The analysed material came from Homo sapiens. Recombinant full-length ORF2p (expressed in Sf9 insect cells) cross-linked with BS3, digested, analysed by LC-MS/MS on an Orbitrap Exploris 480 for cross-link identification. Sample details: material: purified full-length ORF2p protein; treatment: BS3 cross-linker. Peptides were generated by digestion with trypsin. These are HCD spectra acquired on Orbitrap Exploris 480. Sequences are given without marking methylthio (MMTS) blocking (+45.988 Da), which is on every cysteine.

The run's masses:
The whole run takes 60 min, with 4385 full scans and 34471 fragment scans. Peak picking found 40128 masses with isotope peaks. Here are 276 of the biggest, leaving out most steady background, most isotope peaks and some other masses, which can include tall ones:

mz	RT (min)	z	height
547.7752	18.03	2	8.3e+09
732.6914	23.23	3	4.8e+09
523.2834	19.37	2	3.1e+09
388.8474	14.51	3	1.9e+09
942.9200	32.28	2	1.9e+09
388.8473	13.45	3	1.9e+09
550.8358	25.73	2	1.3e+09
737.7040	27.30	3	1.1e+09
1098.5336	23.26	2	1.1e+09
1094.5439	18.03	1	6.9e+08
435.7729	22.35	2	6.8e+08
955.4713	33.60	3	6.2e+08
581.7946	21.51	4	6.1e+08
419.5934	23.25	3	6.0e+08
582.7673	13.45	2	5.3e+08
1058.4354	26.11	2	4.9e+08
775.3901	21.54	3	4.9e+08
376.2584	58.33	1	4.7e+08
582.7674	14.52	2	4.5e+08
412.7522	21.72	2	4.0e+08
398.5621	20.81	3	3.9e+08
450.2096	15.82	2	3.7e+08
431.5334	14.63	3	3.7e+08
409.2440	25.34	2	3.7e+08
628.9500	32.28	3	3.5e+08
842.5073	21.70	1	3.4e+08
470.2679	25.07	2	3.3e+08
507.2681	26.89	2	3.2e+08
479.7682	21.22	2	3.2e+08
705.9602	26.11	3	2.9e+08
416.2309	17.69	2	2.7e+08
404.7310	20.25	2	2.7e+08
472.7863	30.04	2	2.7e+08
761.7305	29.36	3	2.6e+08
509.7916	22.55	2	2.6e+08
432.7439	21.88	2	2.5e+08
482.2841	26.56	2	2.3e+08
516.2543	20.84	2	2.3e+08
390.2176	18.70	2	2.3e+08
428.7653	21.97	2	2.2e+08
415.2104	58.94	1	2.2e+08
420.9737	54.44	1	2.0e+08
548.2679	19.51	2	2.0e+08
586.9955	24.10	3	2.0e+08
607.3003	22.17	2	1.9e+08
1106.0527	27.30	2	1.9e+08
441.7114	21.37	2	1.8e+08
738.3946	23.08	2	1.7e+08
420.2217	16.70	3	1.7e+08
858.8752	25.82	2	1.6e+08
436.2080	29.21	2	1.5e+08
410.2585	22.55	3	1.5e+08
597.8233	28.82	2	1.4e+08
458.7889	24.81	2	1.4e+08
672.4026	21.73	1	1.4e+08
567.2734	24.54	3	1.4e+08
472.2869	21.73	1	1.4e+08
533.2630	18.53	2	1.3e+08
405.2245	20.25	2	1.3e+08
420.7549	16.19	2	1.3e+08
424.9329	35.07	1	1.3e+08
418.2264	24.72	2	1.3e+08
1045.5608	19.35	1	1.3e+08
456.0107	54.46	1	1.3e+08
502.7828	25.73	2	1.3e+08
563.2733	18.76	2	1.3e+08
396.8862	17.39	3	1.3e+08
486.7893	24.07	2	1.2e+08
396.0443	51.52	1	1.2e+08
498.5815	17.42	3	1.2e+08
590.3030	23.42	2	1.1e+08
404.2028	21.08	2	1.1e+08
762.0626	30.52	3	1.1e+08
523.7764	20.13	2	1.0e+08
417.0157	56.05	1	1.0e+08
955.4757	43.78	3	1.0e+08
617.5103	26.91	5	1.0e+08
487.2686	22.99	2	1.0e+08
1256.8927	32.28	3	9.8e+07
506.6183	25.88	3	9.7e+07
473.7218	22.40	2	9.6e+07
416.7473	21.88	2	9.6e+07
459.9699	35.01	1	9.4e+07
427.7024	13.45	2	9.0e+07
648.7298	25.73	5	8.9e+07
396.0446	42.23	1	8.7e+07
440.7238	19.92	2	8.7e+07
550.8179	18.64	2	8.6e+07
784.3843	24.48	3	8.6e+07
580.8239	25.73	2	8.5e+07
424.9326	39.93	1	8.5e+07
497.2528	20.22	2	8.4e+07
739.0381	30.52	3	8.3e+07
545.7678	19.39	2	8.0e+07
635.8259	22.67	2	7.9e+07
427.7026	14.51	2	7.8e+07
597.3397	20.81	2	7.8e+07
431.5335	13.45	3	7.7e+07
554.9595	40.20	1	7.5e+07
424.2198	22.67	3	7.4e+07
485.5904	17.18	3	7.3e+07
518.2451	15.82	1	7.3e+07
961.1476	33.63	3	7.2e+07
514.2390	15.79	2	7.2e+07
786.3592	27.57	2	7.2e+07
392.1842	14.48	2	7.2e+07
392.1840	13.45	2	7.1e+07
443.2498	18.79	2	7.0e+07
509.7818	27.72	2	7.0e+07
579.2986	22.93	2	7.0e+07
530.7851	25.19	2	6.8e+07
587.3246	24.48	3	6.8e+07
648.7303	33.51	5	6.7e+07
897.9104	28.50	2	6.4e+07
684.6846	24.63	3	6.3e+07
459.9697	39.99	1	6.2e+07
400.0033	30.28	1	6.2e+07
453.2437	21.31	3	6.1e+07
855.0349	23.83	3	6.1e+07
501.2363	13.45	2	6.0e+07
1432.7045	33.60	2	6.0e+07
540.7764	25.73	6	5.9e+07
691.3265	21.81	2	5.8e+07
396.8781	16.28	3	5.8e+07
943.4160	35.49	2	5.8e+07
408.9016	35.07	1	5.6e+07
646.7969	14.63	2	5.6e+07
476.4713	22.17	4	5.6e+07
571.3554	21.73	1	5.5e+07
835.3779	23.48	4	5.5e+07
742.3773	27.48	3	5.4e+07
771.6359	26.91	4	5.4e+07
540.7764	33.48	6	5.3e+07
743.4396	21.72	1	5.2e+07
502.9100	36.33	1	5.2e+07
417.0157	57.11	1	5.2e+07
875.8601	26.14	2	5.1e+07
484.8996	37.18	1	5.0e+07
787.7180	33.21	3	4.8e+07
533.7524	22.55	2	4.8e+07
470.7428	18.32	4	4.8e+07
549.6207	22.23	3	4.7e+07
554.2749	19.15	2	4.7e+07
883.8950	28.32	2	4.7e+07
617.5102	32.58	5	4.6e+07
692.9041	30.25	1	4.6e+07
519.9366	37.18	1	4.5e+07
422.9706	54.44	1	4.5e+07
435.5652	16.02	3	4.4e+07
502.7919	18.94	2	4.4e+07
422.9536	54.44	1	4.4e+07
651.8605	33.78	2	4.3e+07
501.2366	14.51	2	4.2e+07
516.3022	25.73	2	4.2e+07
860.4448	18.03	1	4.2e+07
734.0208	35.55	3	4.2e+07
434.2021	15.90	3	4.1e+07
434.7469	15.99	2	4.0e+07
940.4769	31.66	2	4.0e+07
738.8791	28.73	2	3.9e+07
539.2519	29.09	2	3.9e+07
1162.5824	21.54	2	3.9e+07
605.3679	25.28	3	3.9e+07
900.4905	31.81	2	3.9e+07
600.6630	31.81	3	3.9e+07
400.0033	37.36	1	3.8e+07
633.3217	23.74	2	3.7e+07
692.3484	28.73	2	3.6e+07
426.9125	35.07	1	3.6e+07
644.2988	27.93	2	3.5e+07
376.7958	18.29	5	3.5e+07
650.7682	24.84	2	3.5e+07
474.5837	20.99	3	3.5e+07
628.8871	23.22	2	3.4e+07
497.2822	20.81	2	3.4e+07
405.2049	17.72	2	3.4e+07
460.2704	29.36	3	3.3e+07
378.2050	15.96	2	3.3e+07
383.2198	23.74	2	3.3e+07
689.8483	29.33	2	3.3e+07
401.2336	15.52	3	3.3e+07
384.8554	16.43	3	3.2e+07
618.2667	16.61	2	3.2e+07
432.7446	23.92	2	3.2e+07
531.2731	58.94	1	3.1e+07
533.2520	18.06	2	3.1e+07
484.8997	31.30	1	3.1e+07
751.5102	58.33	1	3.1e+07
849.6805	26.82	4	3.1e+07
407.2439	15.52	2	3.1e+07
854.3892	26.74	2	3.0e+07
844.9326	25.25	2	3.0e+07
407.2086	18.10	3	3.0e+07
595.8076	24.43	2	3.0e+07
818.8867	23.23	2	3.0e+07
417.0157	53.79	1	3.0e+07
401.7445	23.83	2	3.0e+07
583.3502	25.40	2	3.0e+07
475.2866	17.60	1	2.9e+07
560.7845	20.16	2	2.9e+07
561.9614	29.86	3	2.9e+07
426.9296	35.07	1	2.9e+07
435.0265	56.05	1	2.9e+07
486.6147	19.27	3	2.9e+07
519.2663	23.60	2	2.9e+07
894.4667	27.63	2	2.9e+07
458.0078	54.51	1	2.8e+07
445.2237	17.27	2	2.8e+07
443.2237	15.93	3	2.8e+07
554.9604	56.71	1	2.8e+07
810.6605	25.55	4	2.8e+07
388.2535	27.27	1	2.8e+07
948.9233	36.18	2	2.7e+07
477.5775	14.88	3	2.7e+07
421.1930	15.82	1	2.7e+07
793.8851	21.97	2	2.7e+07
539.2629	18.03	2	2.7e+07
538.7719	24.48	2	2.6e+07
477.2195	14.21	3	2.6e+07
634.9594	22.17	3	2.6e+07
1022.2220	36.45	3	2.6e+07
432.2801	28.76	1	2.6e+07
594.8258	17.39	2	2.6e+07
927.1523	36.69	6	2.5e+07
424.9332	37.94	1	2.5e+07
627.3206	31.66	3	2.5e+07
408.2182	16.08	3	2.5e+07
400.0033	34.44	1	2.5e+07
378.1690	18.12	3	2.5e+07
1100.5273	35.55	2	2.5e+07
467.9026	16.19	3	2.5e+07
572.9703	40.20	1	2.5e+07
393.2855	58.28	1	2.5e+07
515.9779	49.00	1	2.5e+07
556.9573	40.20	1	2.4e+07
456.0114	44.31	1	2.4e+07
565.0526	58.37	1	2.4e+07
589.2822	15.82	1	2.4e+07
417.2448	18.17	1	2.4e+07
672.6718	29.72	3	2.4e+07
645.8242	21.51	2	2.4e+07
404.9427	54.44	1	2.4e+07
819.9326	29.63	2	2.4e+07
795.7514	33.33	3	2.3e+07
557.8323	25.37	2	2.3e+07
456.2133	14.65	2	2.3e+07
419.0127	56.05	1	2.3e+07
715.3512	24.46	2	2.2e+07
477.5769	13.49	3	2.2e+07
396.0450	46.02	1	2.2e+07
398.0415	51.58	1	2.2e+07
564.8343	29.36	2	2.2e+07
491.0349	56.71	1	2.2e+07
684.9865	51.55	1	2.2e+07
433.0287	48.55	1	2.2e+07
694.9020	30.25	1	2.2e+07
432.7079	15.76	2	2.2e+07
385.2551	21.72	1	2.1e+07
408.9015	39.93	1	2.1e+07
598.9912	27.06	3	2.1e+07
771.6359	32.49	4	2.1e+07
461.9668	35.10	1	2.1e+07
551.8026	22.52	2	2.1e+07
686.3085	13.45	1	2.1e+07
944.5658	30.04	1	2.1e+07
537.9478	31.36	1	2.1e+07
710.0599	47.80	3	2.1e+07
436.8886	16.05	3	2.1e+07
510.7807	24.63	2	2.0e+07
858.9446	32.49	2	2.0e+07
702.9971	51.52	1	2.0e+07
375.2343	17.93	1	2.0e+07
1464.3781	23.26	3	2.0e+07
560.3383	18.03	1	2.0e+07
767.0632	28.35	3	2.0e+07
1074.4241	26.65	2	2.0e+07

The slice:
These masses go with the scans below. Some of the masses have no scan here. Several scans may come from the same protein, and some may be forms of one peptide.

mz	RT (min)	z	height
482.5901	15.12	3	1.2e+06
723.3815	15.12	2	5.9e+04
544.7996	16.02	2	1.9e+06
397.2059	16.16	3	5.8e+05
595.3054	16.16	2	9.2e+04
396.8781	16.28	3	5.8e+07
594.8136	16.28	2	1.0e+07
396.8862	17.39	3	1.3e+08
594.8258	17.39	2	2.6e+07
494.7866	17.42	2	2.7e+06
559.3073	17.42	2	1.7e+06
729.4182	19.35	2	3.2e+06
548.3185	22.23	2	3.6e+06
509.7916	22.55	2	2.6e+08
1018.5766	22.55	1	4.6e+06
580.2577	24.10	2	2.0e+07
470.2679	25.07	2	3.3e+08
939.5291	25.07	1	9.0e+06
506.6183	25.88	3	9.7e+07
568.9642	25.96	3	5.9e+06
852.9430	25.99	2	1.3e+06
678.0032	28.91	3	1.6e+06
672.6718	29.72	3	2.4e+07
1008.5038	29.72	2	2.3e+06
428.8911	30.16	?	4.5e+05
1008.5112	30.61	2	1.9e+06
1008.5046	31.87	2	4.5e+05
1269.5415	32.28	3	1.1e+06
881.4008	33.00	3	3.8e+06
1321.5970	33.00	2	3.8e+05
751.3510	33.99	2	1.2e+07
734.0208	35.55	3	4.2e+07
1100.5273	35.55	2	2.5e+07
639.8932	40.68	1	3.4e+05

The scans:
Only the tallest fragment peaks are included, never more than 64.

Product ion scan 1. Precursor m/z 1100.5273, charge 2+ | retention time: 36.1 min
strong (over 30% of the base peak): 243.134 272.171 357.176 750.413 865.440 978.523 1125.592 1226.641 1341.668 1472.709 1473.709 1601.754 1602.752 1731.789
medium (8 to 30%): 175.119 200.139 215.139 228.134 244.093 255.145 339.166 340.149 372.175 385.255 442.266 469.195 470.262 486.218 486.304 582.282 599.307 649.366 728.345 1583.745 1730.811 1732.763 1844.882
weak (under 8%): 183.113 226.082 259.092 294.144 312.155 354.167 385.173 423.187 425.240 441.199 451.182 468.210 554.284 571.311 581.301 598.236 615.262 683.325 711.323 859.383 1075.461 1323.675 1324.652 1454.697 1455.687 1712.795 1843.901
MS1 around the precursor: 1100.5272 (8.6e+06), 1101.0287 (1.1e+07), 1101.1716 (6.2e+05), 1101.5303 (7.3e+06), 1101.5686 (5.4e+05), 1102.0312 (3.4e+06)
Peak identities:
y1	175.119
y2	272.171
y3	385.255
y4	486.304
y5	649.366
y6	750.413
y7	865.440
y8	978.523
y9	1125.592
y10	1226.641
y11	1341.668
y12	1472.709
y13	1601.754
b2	243.134
b3	357.176
b4	470.262
b5	599.307
b6	728.345
b7	859.383
b9	1075.461
y2-NH3	255.145
y11-NH3	1324.652
y12-H2O	1454.697
y12-NH3	1455.687
y13-H2O	1583.745
y14-H2O	1712.795
b3-H2O	339.166
b3-NH3	340.149
b5-NH3	582.282
b6-NH3	711.323
a2	215.139
a4	442.266
a5	571.311
int. NL-CO	200.139
int. EN-H2O	226.082
int. NL	228.134
int. EN	244.093
int. EE	259.092
int. LEE-H2O	354.167
int. LEE	372.175
int. ENLE	486.218
y12 M+1	1473.709
y13 M+1	1602.752
Call: LENLEEMDTFLDTYTLPR
How sure: very strong, 99%
Protein: LINE-1 retrotransposable element ORF2 protein (O00370)

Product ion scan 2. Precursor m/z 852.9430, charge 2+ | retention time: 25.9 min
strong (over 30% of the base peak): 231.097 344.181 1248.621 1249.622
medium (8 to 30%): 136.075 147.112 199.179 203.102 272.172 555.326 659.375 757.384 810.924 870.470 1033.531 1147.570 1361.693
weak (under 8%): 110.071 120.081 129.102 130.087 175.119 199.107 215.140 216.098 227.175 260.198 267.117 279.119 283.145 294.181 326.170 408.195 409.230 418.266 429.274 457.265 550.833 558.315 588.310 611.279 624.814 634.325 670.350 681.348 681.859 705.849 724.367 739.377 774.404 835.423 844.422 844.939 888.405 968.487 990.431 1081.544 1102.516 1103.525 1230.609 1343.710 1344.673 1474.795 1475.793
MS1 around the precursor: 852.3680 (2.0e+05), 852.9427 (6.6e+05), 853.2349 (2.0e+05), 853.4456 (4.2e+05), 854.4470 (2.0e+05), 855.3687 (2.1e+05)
Peak identities:
y1	147.112
y2	260.198
y4	418.266
y5	555.326
y6	670.350
y7	757.384
y8	870.470
y9	1033.531
y10	1147.570
y11	1248.621
y11++	624.814
y12	1361.693
y12++	681.348
y13	1474.795
b2	231.097
b3	344.181
b4	457.265
b5	558.315
b7	835.423
y1-H2O	129.102
y1-NH3	130.087
y7-H2O	739.377
y11-H2O	1230.609
y12-H2O	1343.710
y12-NH3	1344.673
b3-H2O	326.170
a2	203.102
a4	429.274
p-NH3++	844.422
int. II-CO	199.179
int. IT	215.140
int. TN	216.098
int. II	227.175
immonium H	110.071
immonium Y	136.075
y11 M+1	1249.622
y13 M+1	1475.793
Call: TEIITNYLSDHSAIK
How sure: very strong, 99%
Protein: LINE-1 retrotransposable element ORF2 protein (O00370)

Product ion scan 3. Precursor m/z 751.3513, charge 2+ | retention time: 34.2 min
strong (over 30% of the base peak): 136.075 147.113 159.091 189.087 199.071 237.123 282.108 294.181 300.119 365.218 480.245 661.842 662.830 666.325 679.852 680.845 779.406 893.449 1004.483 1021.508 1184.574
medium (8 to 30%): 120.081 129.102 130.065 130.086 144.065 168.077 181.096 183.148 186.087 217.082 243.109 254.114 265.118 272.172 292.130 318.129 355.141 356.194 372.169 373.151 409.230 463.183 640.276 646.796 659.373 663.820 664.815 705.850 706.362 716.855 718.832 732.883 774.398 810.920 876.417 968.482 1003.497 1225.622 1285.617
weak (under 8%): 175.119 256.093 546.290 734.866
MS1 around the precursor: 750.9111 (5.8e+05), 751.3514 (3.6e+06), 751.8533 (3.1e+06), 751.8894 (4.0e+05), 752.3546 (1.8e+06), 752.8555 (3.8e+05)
Peak identities:
y1	147.113
y2	294.181
y3	365.218
y4	480.245
y5	666.325
y6	779.406
y7	893.449
y8	1021.508
y9	1184.574
y10	1285.617
b2	217.082
b3	318.129
y1-H2O	129.102
y1-NH3	130.086
y7-NH3	876.417
y8-H2O	1003.497
y8-NH3	1004.483
b2-H2O	199.071
b3-H2O	300.119
b4-H2O	463.183
a2	189.087
int. TY-CO	237.123
int. QN	243.109
int. TY	265.118
int. YQ	292.130
int. QNL	356.194
int. WDA	373.151
immonium F	120.081
immonium Y	136.075
immonium W	159.091
Call: DTTYQNLWDAFK
How sure: very strong, 99%
Protein: LINE-1 retrotransposable element ORF2 protein (O00370)

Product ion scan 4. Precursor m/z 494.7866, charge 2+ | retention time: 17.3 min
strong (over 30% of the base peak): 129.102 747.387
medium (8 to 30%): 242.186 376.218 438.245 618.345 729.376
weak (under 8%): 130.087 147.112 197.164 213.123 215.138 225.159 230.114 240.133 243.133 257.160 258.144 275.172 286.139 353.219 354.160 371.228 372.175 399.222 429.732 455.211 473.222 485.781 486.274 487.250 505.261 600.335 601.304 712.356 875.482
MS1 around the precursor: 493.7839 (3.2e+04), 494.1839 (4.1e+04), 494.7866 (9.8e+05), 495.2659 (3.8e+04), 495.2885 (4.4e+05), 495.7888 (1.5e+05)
Peak identities:
y1	147.112
y2	275.172
y3	376.218
y4	505.261
y5	618.345
y6	747.387
y7	875.482
y7++	438.245
b2	242.186
b3	371.228
y1-H2O	129.102
y1-NH3	130.087
y2-H2O	257.160
y2-NH3	258.144
y4-H2O	487.250
y5-H2O	600.335
y6-H2O	729.376
y7-NH3++	429.732
b2-NH3	225.159
b3-H2O	353.219
p-H2O++	485.781
p-NH3++	486.274
int. EI-CO	215.138
int. TQ	230.114
int. EI	243.133
int. EIE	372.175
int. EIET	473.222
Call: LKEIETQK
How sure: very strong, 99%
Protein: LINE-1 retrotransposable element ORF2 protein (O00370)

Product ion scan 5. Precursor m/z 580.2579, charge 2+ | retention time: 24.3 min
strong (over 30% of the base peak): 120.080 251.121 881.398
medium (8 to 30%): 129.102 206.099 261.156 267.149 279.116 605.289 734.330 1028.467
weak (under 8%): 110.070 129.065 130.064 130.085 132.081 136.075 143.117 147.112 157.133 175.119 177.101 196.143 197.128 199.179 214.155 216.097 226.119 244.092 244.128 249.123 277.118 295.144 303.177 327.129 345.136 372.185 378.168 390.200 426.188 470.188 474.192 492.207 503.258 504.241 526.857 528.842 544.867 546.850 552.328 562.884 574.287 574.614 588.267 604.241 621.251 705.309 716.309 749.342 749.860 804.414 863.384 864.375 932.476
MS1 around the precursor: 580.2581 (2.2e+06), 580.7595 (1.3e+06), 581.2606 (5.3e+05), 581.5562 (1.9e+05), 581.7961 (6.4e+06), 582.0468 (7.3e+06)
Peak identities:
y1	147.112
y2	261.156
y3	390.200
y4	504.241
y5	605.289
y6	734.330
y7	881.398
y8	1028.467
b2	279.116
b3	426.188
y1-H2O	129.102
y1-NH3	130.085
y2-NH3	244.128
y3-H2O	372.185
y5-NH3	588.267
y7-H2O	863.384
y7-NH3	864.375
a2	251.121
int. TN	216.097
int. NE	244.092
int. FE-CO	249.123
int. FF-CO	267.149
int. FE	277.118
int. FF	295.144
int. FET	378.168
int. FETN	492.207
immonium F	120.080
Call: MFFETNENK
How sure: very strong, 99%
Protein: LINE-1 retrotransposable element ORF2 protein (O00370)

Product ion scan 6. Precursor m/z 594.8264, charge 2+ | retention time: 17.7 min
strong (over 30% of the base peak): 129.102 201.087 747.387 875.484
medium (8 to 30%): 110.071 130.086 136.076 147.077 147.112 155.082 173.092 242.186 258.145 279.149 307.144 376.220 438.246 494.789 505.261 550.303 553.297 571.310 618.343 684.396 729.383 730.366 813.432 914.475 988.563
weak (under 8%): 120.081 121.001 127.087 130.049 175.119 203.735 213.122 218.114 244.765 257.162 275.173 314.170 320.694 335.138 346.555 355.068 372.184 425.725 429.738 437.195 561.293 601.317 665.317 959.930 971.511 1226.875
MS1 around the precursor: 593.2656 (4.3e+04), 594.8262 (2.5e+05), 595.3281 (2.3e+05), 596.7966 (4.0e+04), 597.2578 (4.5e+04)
Relative to scan 4, the neutral mass is about 200.08 Da heavier. The two peak together, so the shorter may have broken off the longer in the ion source. Shared peaks include scan 4's y1, y2, y3, y4, y5, y6, y7 and y7++. Shifted by that mass: scan 4's b3 to 571.310 (b5 here).
Peak identities:
y1	147.112
y2	275.173
y3	376.220
y4	505.261
y5	618.343
y6	747.387
y7	875.484
y7++	438.246
y8	988.563
y8++	494.789
b2	201.087
b3	314.170
b5	571.310
b6	684.396
b7	813.432
b8	914.475
y1-H2O	129.102
y1-NH3	130.086
y2-H2O	257.162
y2-NH3	258.145
y5-NH3	601.317
y6-H2O	729.383
y6-NH3	730.366
y7-NH3++	429.738
y9-H2O++	550.303
b5-H2O	553.297
a2	173.092
int. LK	242.186
Call: AELKEIETQK
How sure: very strong, 99%
Protein: LINE-1 retrotransposable element ORF2 protein (O00370)

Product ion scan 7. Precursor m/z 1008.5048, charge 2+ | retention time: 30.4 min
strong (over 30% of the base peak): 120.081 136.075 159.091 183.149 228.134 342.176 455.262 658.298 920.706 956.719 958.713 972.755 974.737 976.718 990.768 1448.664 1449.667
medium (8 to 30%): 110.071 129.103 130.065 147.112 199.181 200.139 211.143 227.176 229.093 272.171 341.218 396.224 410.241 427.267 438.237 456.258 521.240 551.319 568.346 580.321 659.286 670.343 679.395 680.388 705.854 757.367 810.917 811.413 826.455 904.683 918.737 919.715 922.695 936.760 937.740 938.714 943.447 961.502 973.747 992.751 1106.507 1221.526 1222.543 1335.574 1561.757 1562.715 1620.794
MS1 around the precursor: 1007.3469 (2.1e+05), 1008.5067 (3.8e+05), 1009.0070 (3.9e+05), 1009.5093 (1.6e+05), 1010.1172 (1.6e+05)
Peak identities:
y1	147.112
y4	521.240
y5	658.298
y6	757.367
y7	943.447
y8	1106.507
y9	1221.526
y10	1335.574
y11	1448.664
y12	1561.757
b2	228.134
b3	342.176
b4	455.262
b5	568.346
y1-H2O	129.103
y10-H2O++	659.286
b4-NH3	438.237
b5-NH3	551.319
a2	200.139
a4	427.267
int. NLL	341.218
immonium H	110.071
immonium Y	136.075
immonium W	159.091
y11 M+1	1449.667
Call: LNNLLLNDYWVHNEMK
How sure: very strong, 99%
Protein: LINE-1 retrotransposable element ORF2 protein (O00370)

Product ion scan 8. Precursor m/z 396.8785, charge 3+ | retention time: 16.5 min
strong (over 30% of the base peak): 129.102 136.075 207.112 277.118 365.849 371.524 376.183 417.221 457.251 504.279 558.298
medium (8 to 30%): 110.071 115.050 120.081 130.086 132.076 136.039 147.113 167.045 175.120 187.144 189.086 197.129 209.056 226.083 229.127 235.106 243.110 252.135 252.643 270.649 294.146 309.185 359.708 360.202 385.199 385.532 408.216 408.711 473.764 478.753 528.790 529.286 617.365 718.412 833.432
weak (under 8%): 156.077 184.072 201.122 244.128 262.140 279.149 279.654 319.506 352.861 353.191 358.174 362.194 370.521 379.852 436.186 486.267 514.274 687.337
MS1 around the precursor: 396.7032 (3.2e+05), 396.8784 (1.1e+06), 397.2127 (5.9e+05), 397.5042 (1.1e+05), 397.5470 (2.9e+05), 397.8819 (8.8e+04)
Peak identities:
y1	147.113
y2	262.140
y3	376.183
y4	504.279
y4++	252.643
y5	617.365
y5++	309.185
y6	718.412
y6++	359.708
y7	833.432
y7++	417.221
y8++	473.764
b2	243.110
y1-H2O	129.102
y1-NH3	130.086
y2-H2O	244.128
y3-H2O	358.174
y4-H2O	486.267
y7-H2O++	408.216
y7-NH3++	408.711
y9-H2O++	528.790
y9-NH3++	529.286
b2-NH3	226.083
Call: NQIDTIKNDK
How sure: very strong, 99%
Protein: LINE-1 retrotransposable element ORF2 protein (O00370)

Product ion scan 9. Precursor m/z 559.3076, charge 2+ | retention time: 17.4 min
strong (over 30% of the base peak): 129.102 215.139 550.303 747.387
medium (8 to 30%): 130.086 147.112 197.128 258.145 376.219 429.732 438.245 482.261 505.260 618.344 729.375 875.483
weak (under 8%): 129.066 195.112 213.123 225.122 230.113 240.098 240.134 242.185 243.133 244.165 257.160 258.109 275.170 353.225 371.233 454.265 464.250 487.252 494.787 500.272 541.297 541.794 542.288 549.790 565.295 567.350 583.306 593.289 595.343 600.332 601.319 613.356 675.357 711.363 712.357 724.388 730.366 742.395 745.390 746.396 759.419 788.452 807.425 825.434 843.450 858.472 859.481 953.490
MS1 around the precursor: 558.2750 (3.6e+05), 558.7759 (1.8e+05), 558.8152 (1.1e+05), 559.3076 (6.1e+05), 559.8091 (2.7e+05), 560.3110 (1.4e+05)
Compared with scan 6, the neutral mass is about 71.04 Da lighter. The two peak together, so the shorter may have broken off the longer in the ion source. The peaks in common include scan 6's y2, y3, y4, y5, y6, y7, y7++ and y8++. Shifted by that mass: scan 6's b3 to 243.133 (b2 here), b5 to 500.272 (b4 here), b6 to 613.356 (b5 here), b7 to 742.395 (b6 here), b8 to 843.450 (b7 here).
Peak identities:
y1	147.112
y2	275.170
y3	376.219
y4	505.260
y5	618.344
y6	747.387
y7	875.483
y7++	438.245
y8++	494.787
b2	243.133
b3	371.233
b4	500.272
b5	613.356
b6	742.395
b7	843.450
y1-H2O	129.102
y1-NH3	130.086
y2-H2O	257.160
y2-NH3	258.145
y4-H2O	487.252
y5-H2O	600.332
y5-NH3	601.319
y6-H2O	729.375
y6-NH3	730.366
y7-NH3++	429.732
b2-H2O	225.122
b4-H2O	482.261
b5-H2O	595.343
b6-H2O	724.388
b7-H2O	825.434
b8-H2O	953.490
a2	215.139
p-H2O++	550.303
int. TQ	230.113
int. LK	242.185
Call: ELKEIETQK
How sure: very strong, 99%
Protein: LINE-1 retrotransposable element ORF2 protein (O00370)

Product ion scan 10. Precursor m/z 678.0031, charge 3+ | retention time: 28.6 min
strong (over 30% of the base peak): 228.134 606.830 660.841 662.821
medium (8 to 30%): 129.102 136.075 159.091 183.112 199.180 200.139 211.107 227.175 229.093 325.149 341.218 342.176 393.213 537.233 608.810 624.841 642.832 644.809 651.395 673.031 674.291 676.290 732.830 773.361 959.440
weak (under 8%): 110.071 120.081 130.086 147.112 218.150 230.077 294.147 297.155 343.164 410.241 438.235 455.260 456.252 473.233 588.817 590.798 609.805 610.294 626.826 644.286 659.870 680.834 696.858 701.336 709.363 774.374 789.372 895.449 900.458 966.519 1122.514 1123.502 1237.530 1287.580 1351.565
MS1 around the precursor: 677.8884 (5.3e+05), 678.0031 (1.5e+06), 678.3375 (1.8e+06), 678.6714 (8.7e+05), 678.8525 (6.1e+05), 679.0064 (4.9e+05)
Relative to scan 7, the neutral mass is about 15.99 Da heavier. The peaks in common include that scan's b2, b3, b4 and y1. Moved by the same mass: that scan's y4 to 537.233, y5 to 674.291, y6 to 773.361, y7 to 959.440, y9 to 1237.530.
Peak identities:
y1	147.112
y2	294.147
y4	537.233
y5	674.291
y6	773.361
y7	959.440
y9	1237.530
y10	1351.565
y10++	676.290
y11++	732.830
y12++	789.372
b2	228.134
b3	342.176
b4	455.260
y1-H2O	129.102
y1-NH3	130.086
y4-CH4SO	473.233
y5-CH4SO	610.294
y6-CH4SO	709.363
y10-CH4SO	1287.580
y10-CH4SO++	644.286
b2-NH3	211.107
b3-NH3	325.149
b4-NH3	438.235
a2	200.139
int. NLL	341.218
immonium H	110.071
immonium Y	136.075
immonium W	159.091
Call: LNNLLLNDYWVHNEM(ox)K
How sure: very strong, 99%
Protein: LINE-1 retrotransposable element ORF2 protein (O00370)

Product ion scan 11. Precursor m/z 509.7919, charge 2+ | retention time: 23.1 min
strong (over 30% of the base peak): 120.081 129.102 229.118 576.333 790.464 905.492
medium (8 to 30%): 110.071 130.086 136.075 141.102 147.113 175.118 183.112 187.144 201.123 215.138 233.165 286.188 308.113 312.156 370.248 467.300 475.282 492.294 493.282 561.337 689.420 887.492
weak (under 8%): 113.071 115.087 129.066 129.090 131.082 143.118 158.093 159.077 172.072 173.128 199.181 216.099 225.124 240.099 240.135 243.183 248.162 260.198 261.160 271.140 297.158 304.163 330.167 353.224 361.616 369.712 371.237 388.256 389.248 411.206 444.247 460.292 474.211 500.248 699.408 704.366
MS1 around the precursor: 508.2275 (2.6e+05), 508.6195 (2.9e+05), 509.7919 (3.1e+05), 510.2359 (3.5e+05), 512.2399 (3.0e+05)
Peak identities:
y1	147.113
y2	260.198
y3	388.256
y4	475.282
y5	576.333
y6	689.420
y7	790.464
y8	905.492
b2	229.118
b3	330.167
y1-H2O	129.102
y1-NH3	130.086
y8-H2O	887.492
y8-H2O++	444.247
b3-H2O	312.156
a2	201.123
Call: IDTLTSQLK
How sure: very strong, 99%
Protein: LINE-1 retrotransposable element ORF2 protein (O00370)

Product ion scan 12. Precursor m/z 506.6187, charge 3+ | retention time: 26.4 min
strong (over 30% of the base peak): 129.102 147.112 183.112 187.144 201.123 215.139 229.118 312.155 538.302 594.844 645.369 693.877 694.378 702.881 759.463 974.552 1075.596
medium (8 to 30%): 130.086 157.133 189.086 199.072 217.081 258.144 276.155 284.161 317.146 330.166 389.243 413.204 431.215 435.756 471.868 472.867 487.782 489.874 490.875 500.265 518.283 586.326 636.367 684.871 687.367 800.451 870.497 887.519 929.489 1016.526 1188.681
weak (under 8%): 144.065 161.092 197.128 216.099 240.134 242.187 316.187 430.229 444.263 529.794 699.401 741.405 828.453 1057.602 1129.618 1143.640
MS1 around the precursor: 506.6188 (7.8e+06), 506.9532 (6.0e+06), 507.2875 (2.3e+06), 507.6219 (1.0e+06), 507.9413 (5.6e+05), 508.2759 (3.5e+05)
Relative to scan 11, the neutral mass is about 499.27 Da heavier. Recurring here: that scan's b2, b3 and y1. Shifted by that mass: that scan's y2 to 759.463 (y6 here), y3 to 887.519 (y7 here), y4 to 974.552 (y8 here), y5 to 1075.596 (y9 here), y6 to 1188.681 (y10 here).
Peak identities:
y1	147.112
y2	276.155
y3	389.243
y4	518.283
y6	759.463
y7	887.519
y7++	444.263
y8	974.552
y8++	487.782
y9	1075.596
y9++	538.302
y10	1188.681
y10++	594.844
y11++	645.369
y12++	702.881
b2	229.118
b3	330.166
b10	1129.618
y1-H2O	129.102
y1-NH3	130.086
y2-H2O	258.144
y4-H2O	500.265
y7-NH3	870.497
y9-NH3++	529.794
y10-NH3++	586.326
y11-H2O++	636.367
y12-H2O++	693.877
b3-H2O	312.155
a2	201.123
int. TS-CO	161.092
int. TL-CO	187.144
int. TS	189.086
int. TL-H2O	197.128
int. DT-H2O	199.072
int. TL	215.139
int. SQ	216.099
int. DT	217.081
int. LK	242.187
int. TLT	316.187
int. TSQ	317.146
int. LTSQ	430.229
int. DTLT	431.215
y12-H2O++ M+1	694.378
Call: IDTLTSQLKELEK
How sure: very strong, 99%
Protein: LINE-1 retrotransposable element ORF2 protein (O00370)

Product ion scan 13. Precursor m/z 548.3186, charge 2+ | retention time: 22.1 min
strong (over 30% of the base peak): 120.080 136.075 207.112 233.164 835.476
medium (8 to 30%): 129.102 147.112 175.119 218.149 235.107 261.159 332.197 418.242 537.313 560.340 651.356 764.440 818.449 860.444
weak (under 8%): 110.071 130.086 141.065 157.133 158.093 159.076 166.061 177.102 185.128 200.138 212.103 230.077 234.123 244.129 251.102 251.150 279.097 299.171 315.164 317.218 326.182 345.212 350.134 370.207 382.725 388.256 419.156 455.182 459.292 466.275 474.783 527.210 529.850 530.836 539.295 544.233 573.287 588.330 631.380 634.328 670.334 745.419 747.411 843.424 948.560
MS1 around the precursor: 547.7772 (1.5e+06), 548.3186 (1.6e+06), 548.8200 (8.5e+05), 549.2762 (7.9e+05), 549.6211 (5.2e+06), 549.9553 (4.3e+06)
Peak identities:
y1	175.119
y3	466.275
y4	537.313
y5	651.356
y5++	326.182
y6	764.440
y6++	382.725
y7	835.476
y7++	418.242
y8	948.560
y8++	474.783
b2	261.159
b3	332.197
y1-NH3	158.093
y5-NH3	634.328
y6-NH3	747.411
y7-NH3	818.449
a2	233.164
int. IA-CO	157.133
int. IA	185.128
int. AY-CO	207.112
int. AY	235.107
int. ALN	299.171
int. ALNA	370.207
immonium F	120.080
immonium Y	136.075
Call: FIALNAYKR
How sure: very strong, 99%
Protein: LINE-1 retrotransposable element ORF2 protein (O00370)

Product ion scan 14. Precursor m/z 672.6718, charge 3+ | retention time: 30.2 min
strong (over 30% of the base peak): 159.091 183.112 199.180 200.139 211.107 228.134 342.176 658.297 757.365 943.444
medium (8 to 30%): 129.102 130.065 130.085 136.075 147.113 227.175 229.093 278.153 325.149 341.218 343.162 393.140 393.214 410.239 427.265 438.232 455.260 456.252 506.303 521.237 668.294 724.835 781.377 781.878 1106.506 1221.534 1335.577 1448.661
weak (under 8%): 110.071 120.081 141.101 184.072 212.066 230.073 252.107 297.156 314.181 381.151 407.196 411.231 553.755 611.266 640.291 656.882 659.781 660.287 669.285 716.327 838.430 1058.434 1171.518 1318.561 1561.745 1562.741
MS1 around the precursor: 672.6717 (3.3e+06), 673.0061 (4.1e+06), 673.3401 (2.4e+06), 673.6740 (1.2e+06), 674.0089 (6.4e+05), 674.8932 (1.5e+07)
The same neutral mass as scan 7, in a different charge state and at about the same time. The peaks in common include that scan's y5, y6, y7, y8, y9, y10, y11 and y12.
Peak identities:
y1	147.113
y2	278.153
y3	407.196
y4	521.237
y5	658.297
y6	757.365
y7	943.444
y8	1106.506
y8++	553.755
y9	1221.534
y9++	611.266
y10	1335.577
y10++	668.294
y11	1448.661
y11++	724.835
y12	1561.745
y12++	781.377
b2	228.134
b3	342.176
b4	455.260
y1-H2O	129.102
y1-NH3	130.085
y5-H2O	640.291
y10-NH3	1318.561
y10-NH3++	659.781
y11-NH3++	716.327
b2-NH3	211.107
b3-NH3	325.149
b4-NH3	438.232
a2	200.139
a3	314.181
a4	427.265
int. LL-CO	199.180
int. LL	227.175
int. NN	229.093
int. HN	252.107
int. NLL	341.218
int. LND	343.162
int. HNE	381.151
int. NDY	393.140
immonium H	110.071
immonium Y	136.075
immonium W	159.091
y10-NH3++ M+1	660.287
y12++ M+1	781.878
y12 M+1	1562.741
Call: LNNLLLNDYWVHNEMK
How sure: very strong, 99%
Protein: LINE-1 retrotransposable element ORF2 protein (O00370)

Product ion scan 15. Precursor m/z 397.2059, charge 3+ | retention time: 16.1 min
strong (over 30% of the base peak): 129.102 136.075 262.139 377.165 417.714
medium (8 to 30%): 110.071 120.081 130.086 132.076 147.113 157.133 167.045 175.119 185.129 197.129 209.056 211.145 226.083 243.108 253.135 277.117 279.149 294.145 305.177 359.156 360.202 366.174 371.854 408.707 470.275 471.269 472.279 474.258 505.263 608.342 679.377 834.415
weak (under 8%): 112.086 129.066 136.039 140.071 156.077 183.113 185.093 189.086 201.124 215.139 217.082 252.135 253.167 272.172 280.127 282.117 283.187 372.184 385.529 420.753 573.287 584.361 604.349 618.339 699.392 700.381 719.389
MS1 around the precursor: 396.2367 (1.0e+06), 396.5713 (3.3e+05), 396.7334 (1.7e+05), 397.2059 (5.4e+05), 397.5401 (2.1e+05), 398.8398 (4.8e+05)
Relative to scan 8, this peptide measures about 0.98 Da heavier. Shared peaks include scan 8's b2, y1 and y2. Moved by the same mass, divided by the ion's charge: scan 8's y3 to 377.165, y4 to 505.263, y4++ to 253.135, y5 to 618.339, y6 to 719.389.
Peak identities:
y1	147.113
y2	262.139
y3	377.165
y3++	189.086
y4	505.263
y4++	253.135
y5	618.339
y6	719.389
y6++	360.202
y7	834.415
y7++	417.714
y8++	474.258
b2	243.108
y1-H2O	129.102
y1-NH3	130.086
y3-H2O	359.156
y7-H2O++	408.707
b2-NH3	226.083
Call: NQIDTIKN(deam)DK
How sure: very strong, 99%
Protein: LINE-1 retrotransposable element ORF2 protein (O00370)

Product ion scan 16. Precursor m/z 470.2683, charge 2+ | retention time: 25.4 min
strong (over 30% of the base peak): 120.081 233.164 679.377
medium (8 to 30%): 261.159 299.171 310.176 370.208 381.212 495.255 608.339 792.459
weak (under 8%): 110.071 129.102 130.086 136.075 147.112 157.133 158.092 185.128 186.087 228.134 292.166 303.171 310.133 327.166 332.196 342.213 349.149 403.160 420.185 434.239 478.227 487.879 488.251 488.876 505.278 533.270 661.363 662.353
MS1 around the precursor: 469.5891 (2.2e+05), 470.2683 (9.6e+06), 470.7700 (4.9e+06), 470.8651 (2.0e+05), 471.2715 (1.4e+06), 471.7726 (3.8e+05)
Against scan 13, this peptide measures about 156.10 Da lighter. Recurring here: scan 13's b2 and b3. Moved by the same mass: that scan's y3 to 310.176 (y2 here), y4 to 381.212 (y3 here), y5 to 495.255 (y4 here), y6 to 608.339 (y5 here), y7 to 679.377 (y6 here).
Peak identities:
y1	147.112
y2	310.176
y3	381.212
y4	495.255
y5	608.339
y6	679.377
y7	792.459
b2	261.159
b3	332.196
y1-H2O	129.102
y1-NH3	130.086
y2-H2O	292.166
y4-NH3	478.227
y6-NH3	662.353
a2	233.164
int. IA-CO	157.133
int. NA-CO	158.092
int. IA	185.128
int. NA	186.087
int. LN	228.134
int. ALN	299.171
int. NAY	349.149
int. ALNA	370.208
immonium F	120.081
immonium Y	136.075
Call: FIALNAYK
How sure: very strong, 99%
Protein: LINE-1 retrotransposable element ORF2 protein (O00370)

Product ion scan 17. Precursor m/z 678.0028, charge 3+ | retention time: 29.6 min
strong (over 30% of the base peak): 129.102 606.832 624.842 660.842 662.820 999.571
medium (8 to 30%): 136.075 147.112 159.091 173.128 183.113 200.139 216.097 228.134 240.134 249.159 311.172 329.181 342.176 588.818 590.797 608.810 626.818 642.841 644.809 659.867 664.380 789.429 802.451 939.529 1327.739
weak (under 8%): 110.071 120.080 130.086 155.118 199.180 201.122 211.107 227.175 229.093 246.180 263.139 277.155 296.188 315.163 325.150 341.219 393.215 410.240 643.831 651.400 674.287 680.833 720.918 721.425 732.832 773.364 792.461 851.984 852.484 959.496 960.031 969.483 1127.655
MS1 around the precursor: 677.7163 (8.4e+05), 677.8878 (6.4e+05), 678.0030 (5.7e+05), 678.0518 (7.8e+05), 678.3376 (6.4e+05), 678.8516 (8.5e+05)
Same precursor as scan 10. The peaks in common include that scan's b2, b3, y1, y5, y6 and y11++.
Peak identities:
y1	147.112
y5	674.287
y6	773.364
y11++	732.832
b2	228.134
b3	342.176
y1-H2O	129.102
y1-NH3	130.086
b2-NH3	211.107
b3-NH3	325.150
a2	200.139
immonium H	110.071
immonium Y	136.075
immonium W	159.091
Call: LNNLLLNDYWVHNEM(ox)K
How sure: strong, 90%
Protein: LINE-1 retrotransposable element ORF2 protein (O00370)
Probably mixed in: LSQVYIAEKPLSIDDIVK (3+, m/z 677.72): b2 201.122, y2 246.180, b3 329.181, y7 789.429, y9 999.571, y12 1327.739

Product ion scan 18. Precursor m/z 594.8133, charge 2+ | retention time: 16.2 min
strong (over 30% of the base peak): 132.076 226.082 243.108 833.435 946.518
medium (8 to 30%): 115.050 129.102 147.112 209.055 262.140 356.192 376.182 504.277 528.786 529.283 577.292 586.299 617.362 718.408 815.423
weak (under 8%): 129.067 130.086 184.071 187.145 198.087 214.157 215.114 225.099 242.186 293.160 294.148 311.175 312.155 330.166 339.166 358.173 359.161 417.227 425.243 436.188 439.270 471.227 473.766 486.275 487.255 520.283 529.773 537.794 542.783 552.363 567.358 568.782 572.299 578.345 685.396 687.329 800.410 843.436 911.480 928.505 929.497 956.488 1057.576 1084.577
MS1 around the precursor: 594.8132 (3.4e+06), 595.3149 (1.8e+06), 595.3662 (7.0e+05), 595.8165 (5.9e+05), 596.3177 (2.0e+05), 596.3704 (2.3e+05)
Same neutral mass as scan 8, at another charge and at about the same time. Recurring here: scan 8's y1, y2, y3, y4, y5, y6, y7 and y8++.
Peak identities:
y1	147.112
y2	262.140
y3	376.182
y4	504.277
y5	617.362
y6	718.408
y7	833.435
y8	946.518
y8++	473.766
y9++	537.794
b2	243.108
b3	356.192
y1-H2O	129.102
y1-NH3	130.086
y3-H2O	358.173
y4-NH3	487.255
y7-H2O	815.423
y8-H2O	928.505
y8-NH3	929.497
y9-H2O++	528.786
y9-NH3++	529.283
b2-H2O	225.099
b2-NH3	226.082
b3-NH3	339.166
a2	215.114
p-NH3++	586.299
int. IK	242.186
int. IDT-H2O	312.155
int. IDT	330.166
Call: NQIDTIKNDK
How sure: very strong, 99%
Protein: LINE-1 retrotransposable element ORF2 protein (O00370)

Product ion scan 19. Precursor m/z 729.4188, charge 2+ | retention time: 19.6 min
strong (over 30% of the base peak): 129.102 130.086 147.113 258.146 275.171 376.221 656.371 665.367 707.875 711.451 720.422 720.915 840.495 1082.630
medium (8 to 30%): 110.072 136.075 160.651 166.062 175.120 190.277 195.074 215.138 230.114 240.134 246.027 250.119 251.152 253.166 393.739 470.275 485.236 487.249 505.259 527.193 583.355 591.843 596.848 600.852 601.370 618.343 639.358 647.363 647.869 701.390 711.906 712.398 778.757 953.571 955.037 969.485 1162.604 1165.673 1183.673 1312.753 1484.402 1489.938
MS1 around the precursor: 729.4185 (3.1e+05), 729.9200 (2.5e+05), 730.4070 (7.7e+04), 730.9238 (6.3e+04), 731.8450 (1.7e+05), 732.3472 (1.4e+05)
Compared with scan 6, the neutral mass is about 269.18 Da heavier. The peaks in common include that scan's y1, y2, y3, y4 and y5. Moved by the same mass: scan 6's b2 to 470.275 (b4 here), b3 to 583.355 (b5 here), b5 to 840.495 (b7 here), b6 to 953.571 (b8 here), b7 to 1082.630 (b9 here).
Peak identities:
y1	147.113
y2	275.171
y3	376.221
y4	505.259
y5	618.343
b4	470.275
b5	583.355
b6	711.451
b7	840.495
b8	953.571
b9	1082.630
b10	1183.673
b11++	656.371
y1-H2O	129.102
y1-NH3	130.086
y2-NH3	258.146
y4-H2O	487.249
b2-NH3	253.166
b10-H2O	1165.673
b11-H2O++	647.363
p-H2O++	720.422
p-NH3++	720.915
int. TQ	230.114
b11-H2O++ M+1	647.869
Call: IRAELKEIETQK
How sure: very strong, 99%
Protein: LINE-1 retrotransposable element ORF2 protein (O00370)

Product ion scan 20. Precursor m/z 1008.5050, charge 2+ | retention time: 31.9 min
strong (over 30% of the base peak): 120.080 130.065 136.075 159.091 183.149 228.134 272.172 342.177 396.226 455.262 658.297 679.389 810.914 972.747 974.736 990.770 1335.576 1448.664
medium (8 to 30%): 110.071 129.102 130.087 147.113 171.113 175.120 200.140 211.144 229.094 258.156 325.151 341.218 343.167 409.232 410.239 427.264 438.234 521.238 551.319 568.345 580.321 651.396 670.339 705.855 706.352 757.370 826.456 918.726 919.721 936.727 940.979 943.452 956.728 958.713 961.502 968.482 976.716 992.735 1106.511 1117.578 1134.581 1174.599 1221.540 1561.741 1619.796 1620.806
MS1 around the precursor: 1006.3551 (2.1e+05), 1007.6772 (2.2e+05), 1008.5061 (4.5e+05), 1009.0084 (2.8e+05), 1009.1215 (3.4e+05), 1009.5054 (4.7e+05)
The same precursor as scan 7. The peaks in common include scan 7's y5, y6, y7, y8, y9, y10, y11 and y12.
Peak identities:
y1	147.113
y4	521.238
y5	658.297
y6	757.370
y7	943.452
y8	1106.511
y9	1221.540
y10	1335.576
y11	1448.664
y12	1561.741
b2	228.134
b3	342.177
b4	455.262
b5	568.345
y1-H2O	129.102
y1-NH3	130.087
b3-NH3	325.151
b4-NH3	438.234
b5-NH3	551.319
a2	200.140
a4	427.264
int. NN	229.094
int. NLL	341.218
immonium H	110.071
immonium Y	136.075
immonium W	159.091
Call: LNNLLLNDYWVHNEMK
How sure: very strong, 99%
Protein: LINE-1 retrotransposable element ORF2 protein (O00370)

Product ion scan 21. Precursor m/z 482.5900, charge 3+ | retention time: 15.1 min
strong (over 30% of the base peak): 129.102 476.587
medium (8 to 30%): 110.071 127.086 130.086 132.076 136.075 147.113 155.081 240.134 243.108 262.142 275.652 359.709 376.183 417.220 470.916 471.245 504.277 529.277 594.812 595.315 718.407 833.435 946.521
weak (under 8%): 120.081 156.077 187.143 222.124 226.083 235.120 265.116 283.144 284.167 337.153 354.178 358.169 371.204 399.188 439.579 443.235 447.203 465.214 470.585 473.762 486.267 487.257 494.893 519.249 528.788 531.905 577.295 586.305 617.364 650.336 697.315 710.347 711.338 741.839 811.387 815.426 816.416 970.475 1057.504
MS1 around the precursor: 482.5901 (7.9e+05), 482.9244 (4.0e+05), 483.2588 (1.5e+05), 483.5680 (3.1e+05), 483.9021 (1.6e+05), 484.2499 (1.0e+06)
Relative to scan 8, the neutral mass is about 257.13 Da heavier. The peaks in common include scan 8's y3, y4, y5, y6, y6++, y7, y7++ and y8++.
Peak identities:
y1	147.113
y2	262.142
y3	376.183
y4	504.277
y5	617.364
y6	718.407
y6++	359.709
y7	833.435
y7++	417.220
y8	946.521
y8++	473.762
y10++	594.812
y11+++	439.579
b11++	650.336
y1-H2O	129.102
y1-NH3	130.086
y3-H2O	358.169
y4-H2O	486.267
y4-NH3	487.257
y7-H2O	815.426
y7-NH3	816.416
y9-H2O++	528.788
y9-NH3++	529.277
y10-NH3++	586.305
b2-H2O	240.134
b3-H2O	354.178
b5-H2O	595.315
b6-H2O	710.347
b6-NH3	711.338
b7-H2O	811.387
p-H2O+++	476.587
int. NQ	243.108
int. KNQ	371.204
Call: EKNQIDTIKNDK
How sure: very strong, 99%
Protein: LINE-1 retrotransposable element ORF2 protein (O00370)

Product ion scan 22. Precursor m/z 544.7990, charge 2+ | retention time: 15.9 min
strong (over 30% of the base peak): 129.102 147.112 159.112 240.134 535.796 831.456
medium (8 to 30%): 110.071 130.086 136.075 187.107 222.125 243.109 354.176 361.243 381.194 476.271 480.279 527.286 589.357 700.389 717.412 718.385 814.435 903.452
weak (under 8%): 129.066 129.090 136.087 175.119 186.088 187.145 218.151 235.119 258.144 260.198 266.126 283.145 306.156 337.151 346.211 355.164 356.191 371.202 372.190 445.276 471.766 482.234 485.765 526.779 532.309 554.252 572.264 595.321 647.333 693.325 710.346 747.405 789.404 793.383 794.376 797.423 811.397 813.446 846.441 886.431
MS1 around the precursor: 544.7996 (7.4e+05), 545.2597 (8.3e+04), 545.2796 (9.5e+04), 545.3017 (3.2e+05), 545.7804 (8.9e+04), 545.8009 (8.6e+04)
Compared with scan 21, this peptide measures about 357.16 Da lighter. The peaks in common include scan 21's y1. Moved by the same mass: that scan's y5 to 260.198 (y2 here), y6 to 361.243 (y3 here), y7 to 476.271 (y4 here), y8 to 589.357 (y5 here).
Peak identities:
y1	147.112
y2	260.198
y3	361.243
y4	476.271
y5	589.357
y6	717.412
y7	831.456
y8++	480.279
b2	258.144
b3	372.190
y1-H2O	129.102
y1-NH3	130.086
y6-NH3	700.389
y7-H2O	813.446
y7-NH3	814.435
y8-NH3++	471.766
b2-H2O	240.134
b3-H2O	354.176
b3-NH3	355.164
b4-H2O	482.234
b5-H2O	595.321
b6-H2O	710.346
b7-H2O	811.397
p-H2O++	535.796
int. NQ	243.109
int. NQI	356.191
int. KNQ	371.202
Call: EKNQIDTIK
How sure: very strong, 99%
Protein: LINE-1 retrotransposable element ORF2 protein (O00370)

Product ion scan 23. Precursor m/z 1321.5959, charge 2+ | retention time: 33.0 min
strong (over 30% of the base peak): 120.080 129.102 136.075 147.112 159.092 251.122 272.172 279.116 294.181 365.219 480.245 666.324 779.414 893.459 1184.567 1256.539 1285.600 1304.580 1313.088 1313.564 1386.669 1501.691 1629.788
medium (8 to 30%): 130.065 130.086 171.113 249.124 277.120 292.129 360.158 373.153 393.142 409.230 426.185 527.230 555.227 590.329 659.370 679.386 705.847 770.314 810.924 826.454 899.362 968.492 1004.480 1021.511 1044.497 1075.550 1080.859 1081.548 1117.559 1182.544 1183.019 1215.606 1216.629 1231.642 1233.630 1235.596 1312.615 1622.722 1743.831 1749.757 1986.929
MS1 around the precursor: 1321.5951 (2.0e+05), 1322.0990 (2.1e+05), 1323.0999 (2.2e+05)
Compared with scan 3, this peptide measures about 1140.49 Da heavier. Recurring here: that scan's y2, y3, y4, y5, y6, y7, y8 and y9.
Peak identities:
y1	147.112
y2	294.181
y3	365.219
y4	480.245
y5	666.324
y6	779.414
y7	893.459
y8	1021.511
y9	1184.567
y11	1386.669
y12	1501.691
y13	1629.788
y14	1743.831
y16	1986.929
y17++	1044.497
y19++	1182.544
b2	279.116
b3	426.185
b4	555.227
b6	770.314
b7	899.362
b10	1256.539
b14	1749.757
y1-H2O	129.102
y1-NH3	130.086
y8-NH3	1004.480
a2	251.122
a4	527.230
p-NH3++	1313.088
int. FE-CO	249.124
int. FE	277.120
int. YQ	292.129
int. WDA	373.153
immonium F	120.080
immonium Y	136.075
immonium W	159.092
Call: MFFETNENKDTTYQNLWDAFK
How sure: very strong, 99%
Protein: LINE-1 retrotransposable element ORF2 protein (O00370)

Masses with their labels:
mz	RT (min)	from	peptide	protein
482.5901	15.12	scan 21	EKNQIDTIKNDK	LINE-1 retrotransposable element ORF2 protein (O00370)
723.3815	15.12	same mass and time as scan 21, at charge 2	EKNQIDTIKNDK	LINE-1 retrotransposable element ORF2 protein (O00370)
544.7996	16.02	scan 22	EKNQIDTIK	LINE-1 retrotransposable element ORF2 protein (O00370)
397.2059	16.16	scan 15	NQIDTIKN(deam)DK	LINE-1 retrotransposable element ORF2 protein (O00370)
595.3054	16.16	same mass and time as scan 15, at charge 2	NQIDTIKN(deam)DK	LINE-1 retrotransposable element ORF2 protein (O00370)
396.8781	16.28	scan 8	NQIDTIKNDK	LINE-1 retrotransposable element ORF2 protein (O00370)
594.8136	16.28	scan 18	NQIDTIKNDK	LINE-1 retrotransposable element ORF2 protein (O00370)
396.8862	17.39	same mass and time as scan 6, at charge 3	AELKEIETQK	LINE-1 retrotransposable element ORF2 protein (O00370)
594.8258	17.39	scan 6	AELKEIETQK	LINE-1 retrotransposable element ORF2 protein (O00370)
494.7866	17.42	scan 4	LKEIETQK	LINE-1 retrotransposable element ORF2 protein (O00370)
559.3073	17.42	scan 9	ELKEIETQK	LINE-1 retrotransposable element ORF2 protein (O00370)
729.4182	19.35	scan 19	IRAELKEIETQK	LINE-1 retrotransposable element ORF2 protein (O00370)
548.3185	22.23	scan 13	FIALNAYKR	LINE-1 retrotransposable element ORF2 protein (O00370)
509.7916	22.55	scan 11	IDTLTSQLK	LINE-1 retrotransposable element ORF2 protein (O00370)
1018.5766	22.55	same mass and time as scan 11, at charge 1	IDTLTSQLK	LINE-1 retrotransposable element ORF2 protein (O00370)
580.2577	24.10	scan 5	MFFETNENK	LINE-1 retrotransposable element ORF2 protein (O00370)
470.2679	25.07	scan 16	FIALNAYK	LINE-1 retrotransposable element ORF2 protein (O00370)
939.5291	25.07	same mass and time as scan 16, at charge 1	FIALNAYK	LINE-1 retrotransposable element ORF2 protein (O00370)
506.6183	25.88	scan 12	IDTLTSQLKELEK	LINE-1 retrotransposable element ORF2 protein (O00370)
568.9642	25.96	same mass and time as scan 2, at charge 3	TEIITNYLSDHSAIK	LINE-1 retrotransposable element ORF2 protein (O00370)
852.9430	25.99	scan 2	TEIITNYLSDHSAIK	LINE-1 retrotransposable element ORF2 protein (O00370)
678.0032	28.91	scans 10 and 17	LNNLLLNDYWVHNEM(ox)K	LINE-1 retrotransposable element ORF2 protein (O00370)
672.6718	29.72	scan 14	LNNLLLNDYWVHNEMK	LINE-1 retrotransposable element ORF2 protein (O00370)
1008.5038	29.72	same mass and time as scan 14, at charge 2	LNNLLLNDYWVHNEMK	LINE-1 retrotransposable element ORF2 protein (O00370)
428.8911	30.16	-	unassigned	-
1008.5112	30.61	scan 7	LNNLLLNDYWVHNEMK	LINE-1 retrotransposable element ORF2 protein (O00370)
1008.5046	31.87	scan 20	LNNLLLNDYWVHNEMK	LINE-1 retrotransposable element ORF2 protein (O00370)
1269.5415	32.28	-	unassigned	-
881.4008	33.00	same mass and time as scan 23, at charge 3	MFFETNENKDTTYQNLWDAFK	LINE-1 retrotransposable element ORF2 protein (O00370)
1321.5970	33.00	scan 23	MFFETNENKDTTYQNLWDAFK	LINE-1 retrotransposable element ORF2 protein (O00370)
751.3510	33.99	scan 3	DTTYQNLWDAFK	LINE-1 retrotransposable element ORF2 protein (O00370)
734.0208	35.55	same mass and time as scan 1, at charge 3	LENLEEMDTFLDTYTLPR	LINE-1 retrotransposable element ORF2 protein (O00370)
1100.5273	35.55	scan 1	LENLEEMDTFLDTYTLPR	LINE-1 retrotransposable element ORF2 protein (O00370)
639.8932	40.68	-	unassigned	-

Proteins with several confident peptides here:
- Scans 1, 2, 3, 4, 5, 6, 7, 8, 9, 10, 11, 12, 13, 14, 15, 16, 17, 18, 19, 20, 21, 22 and 23: 17 peptides of LINE-1 retrotransposable element ORF2 protein (O00370). These scans cover residues 220-234, 252-267, 272-292, 299-307, 314-326, 343-354, 386-397 and 423-440 of its 1275 residues.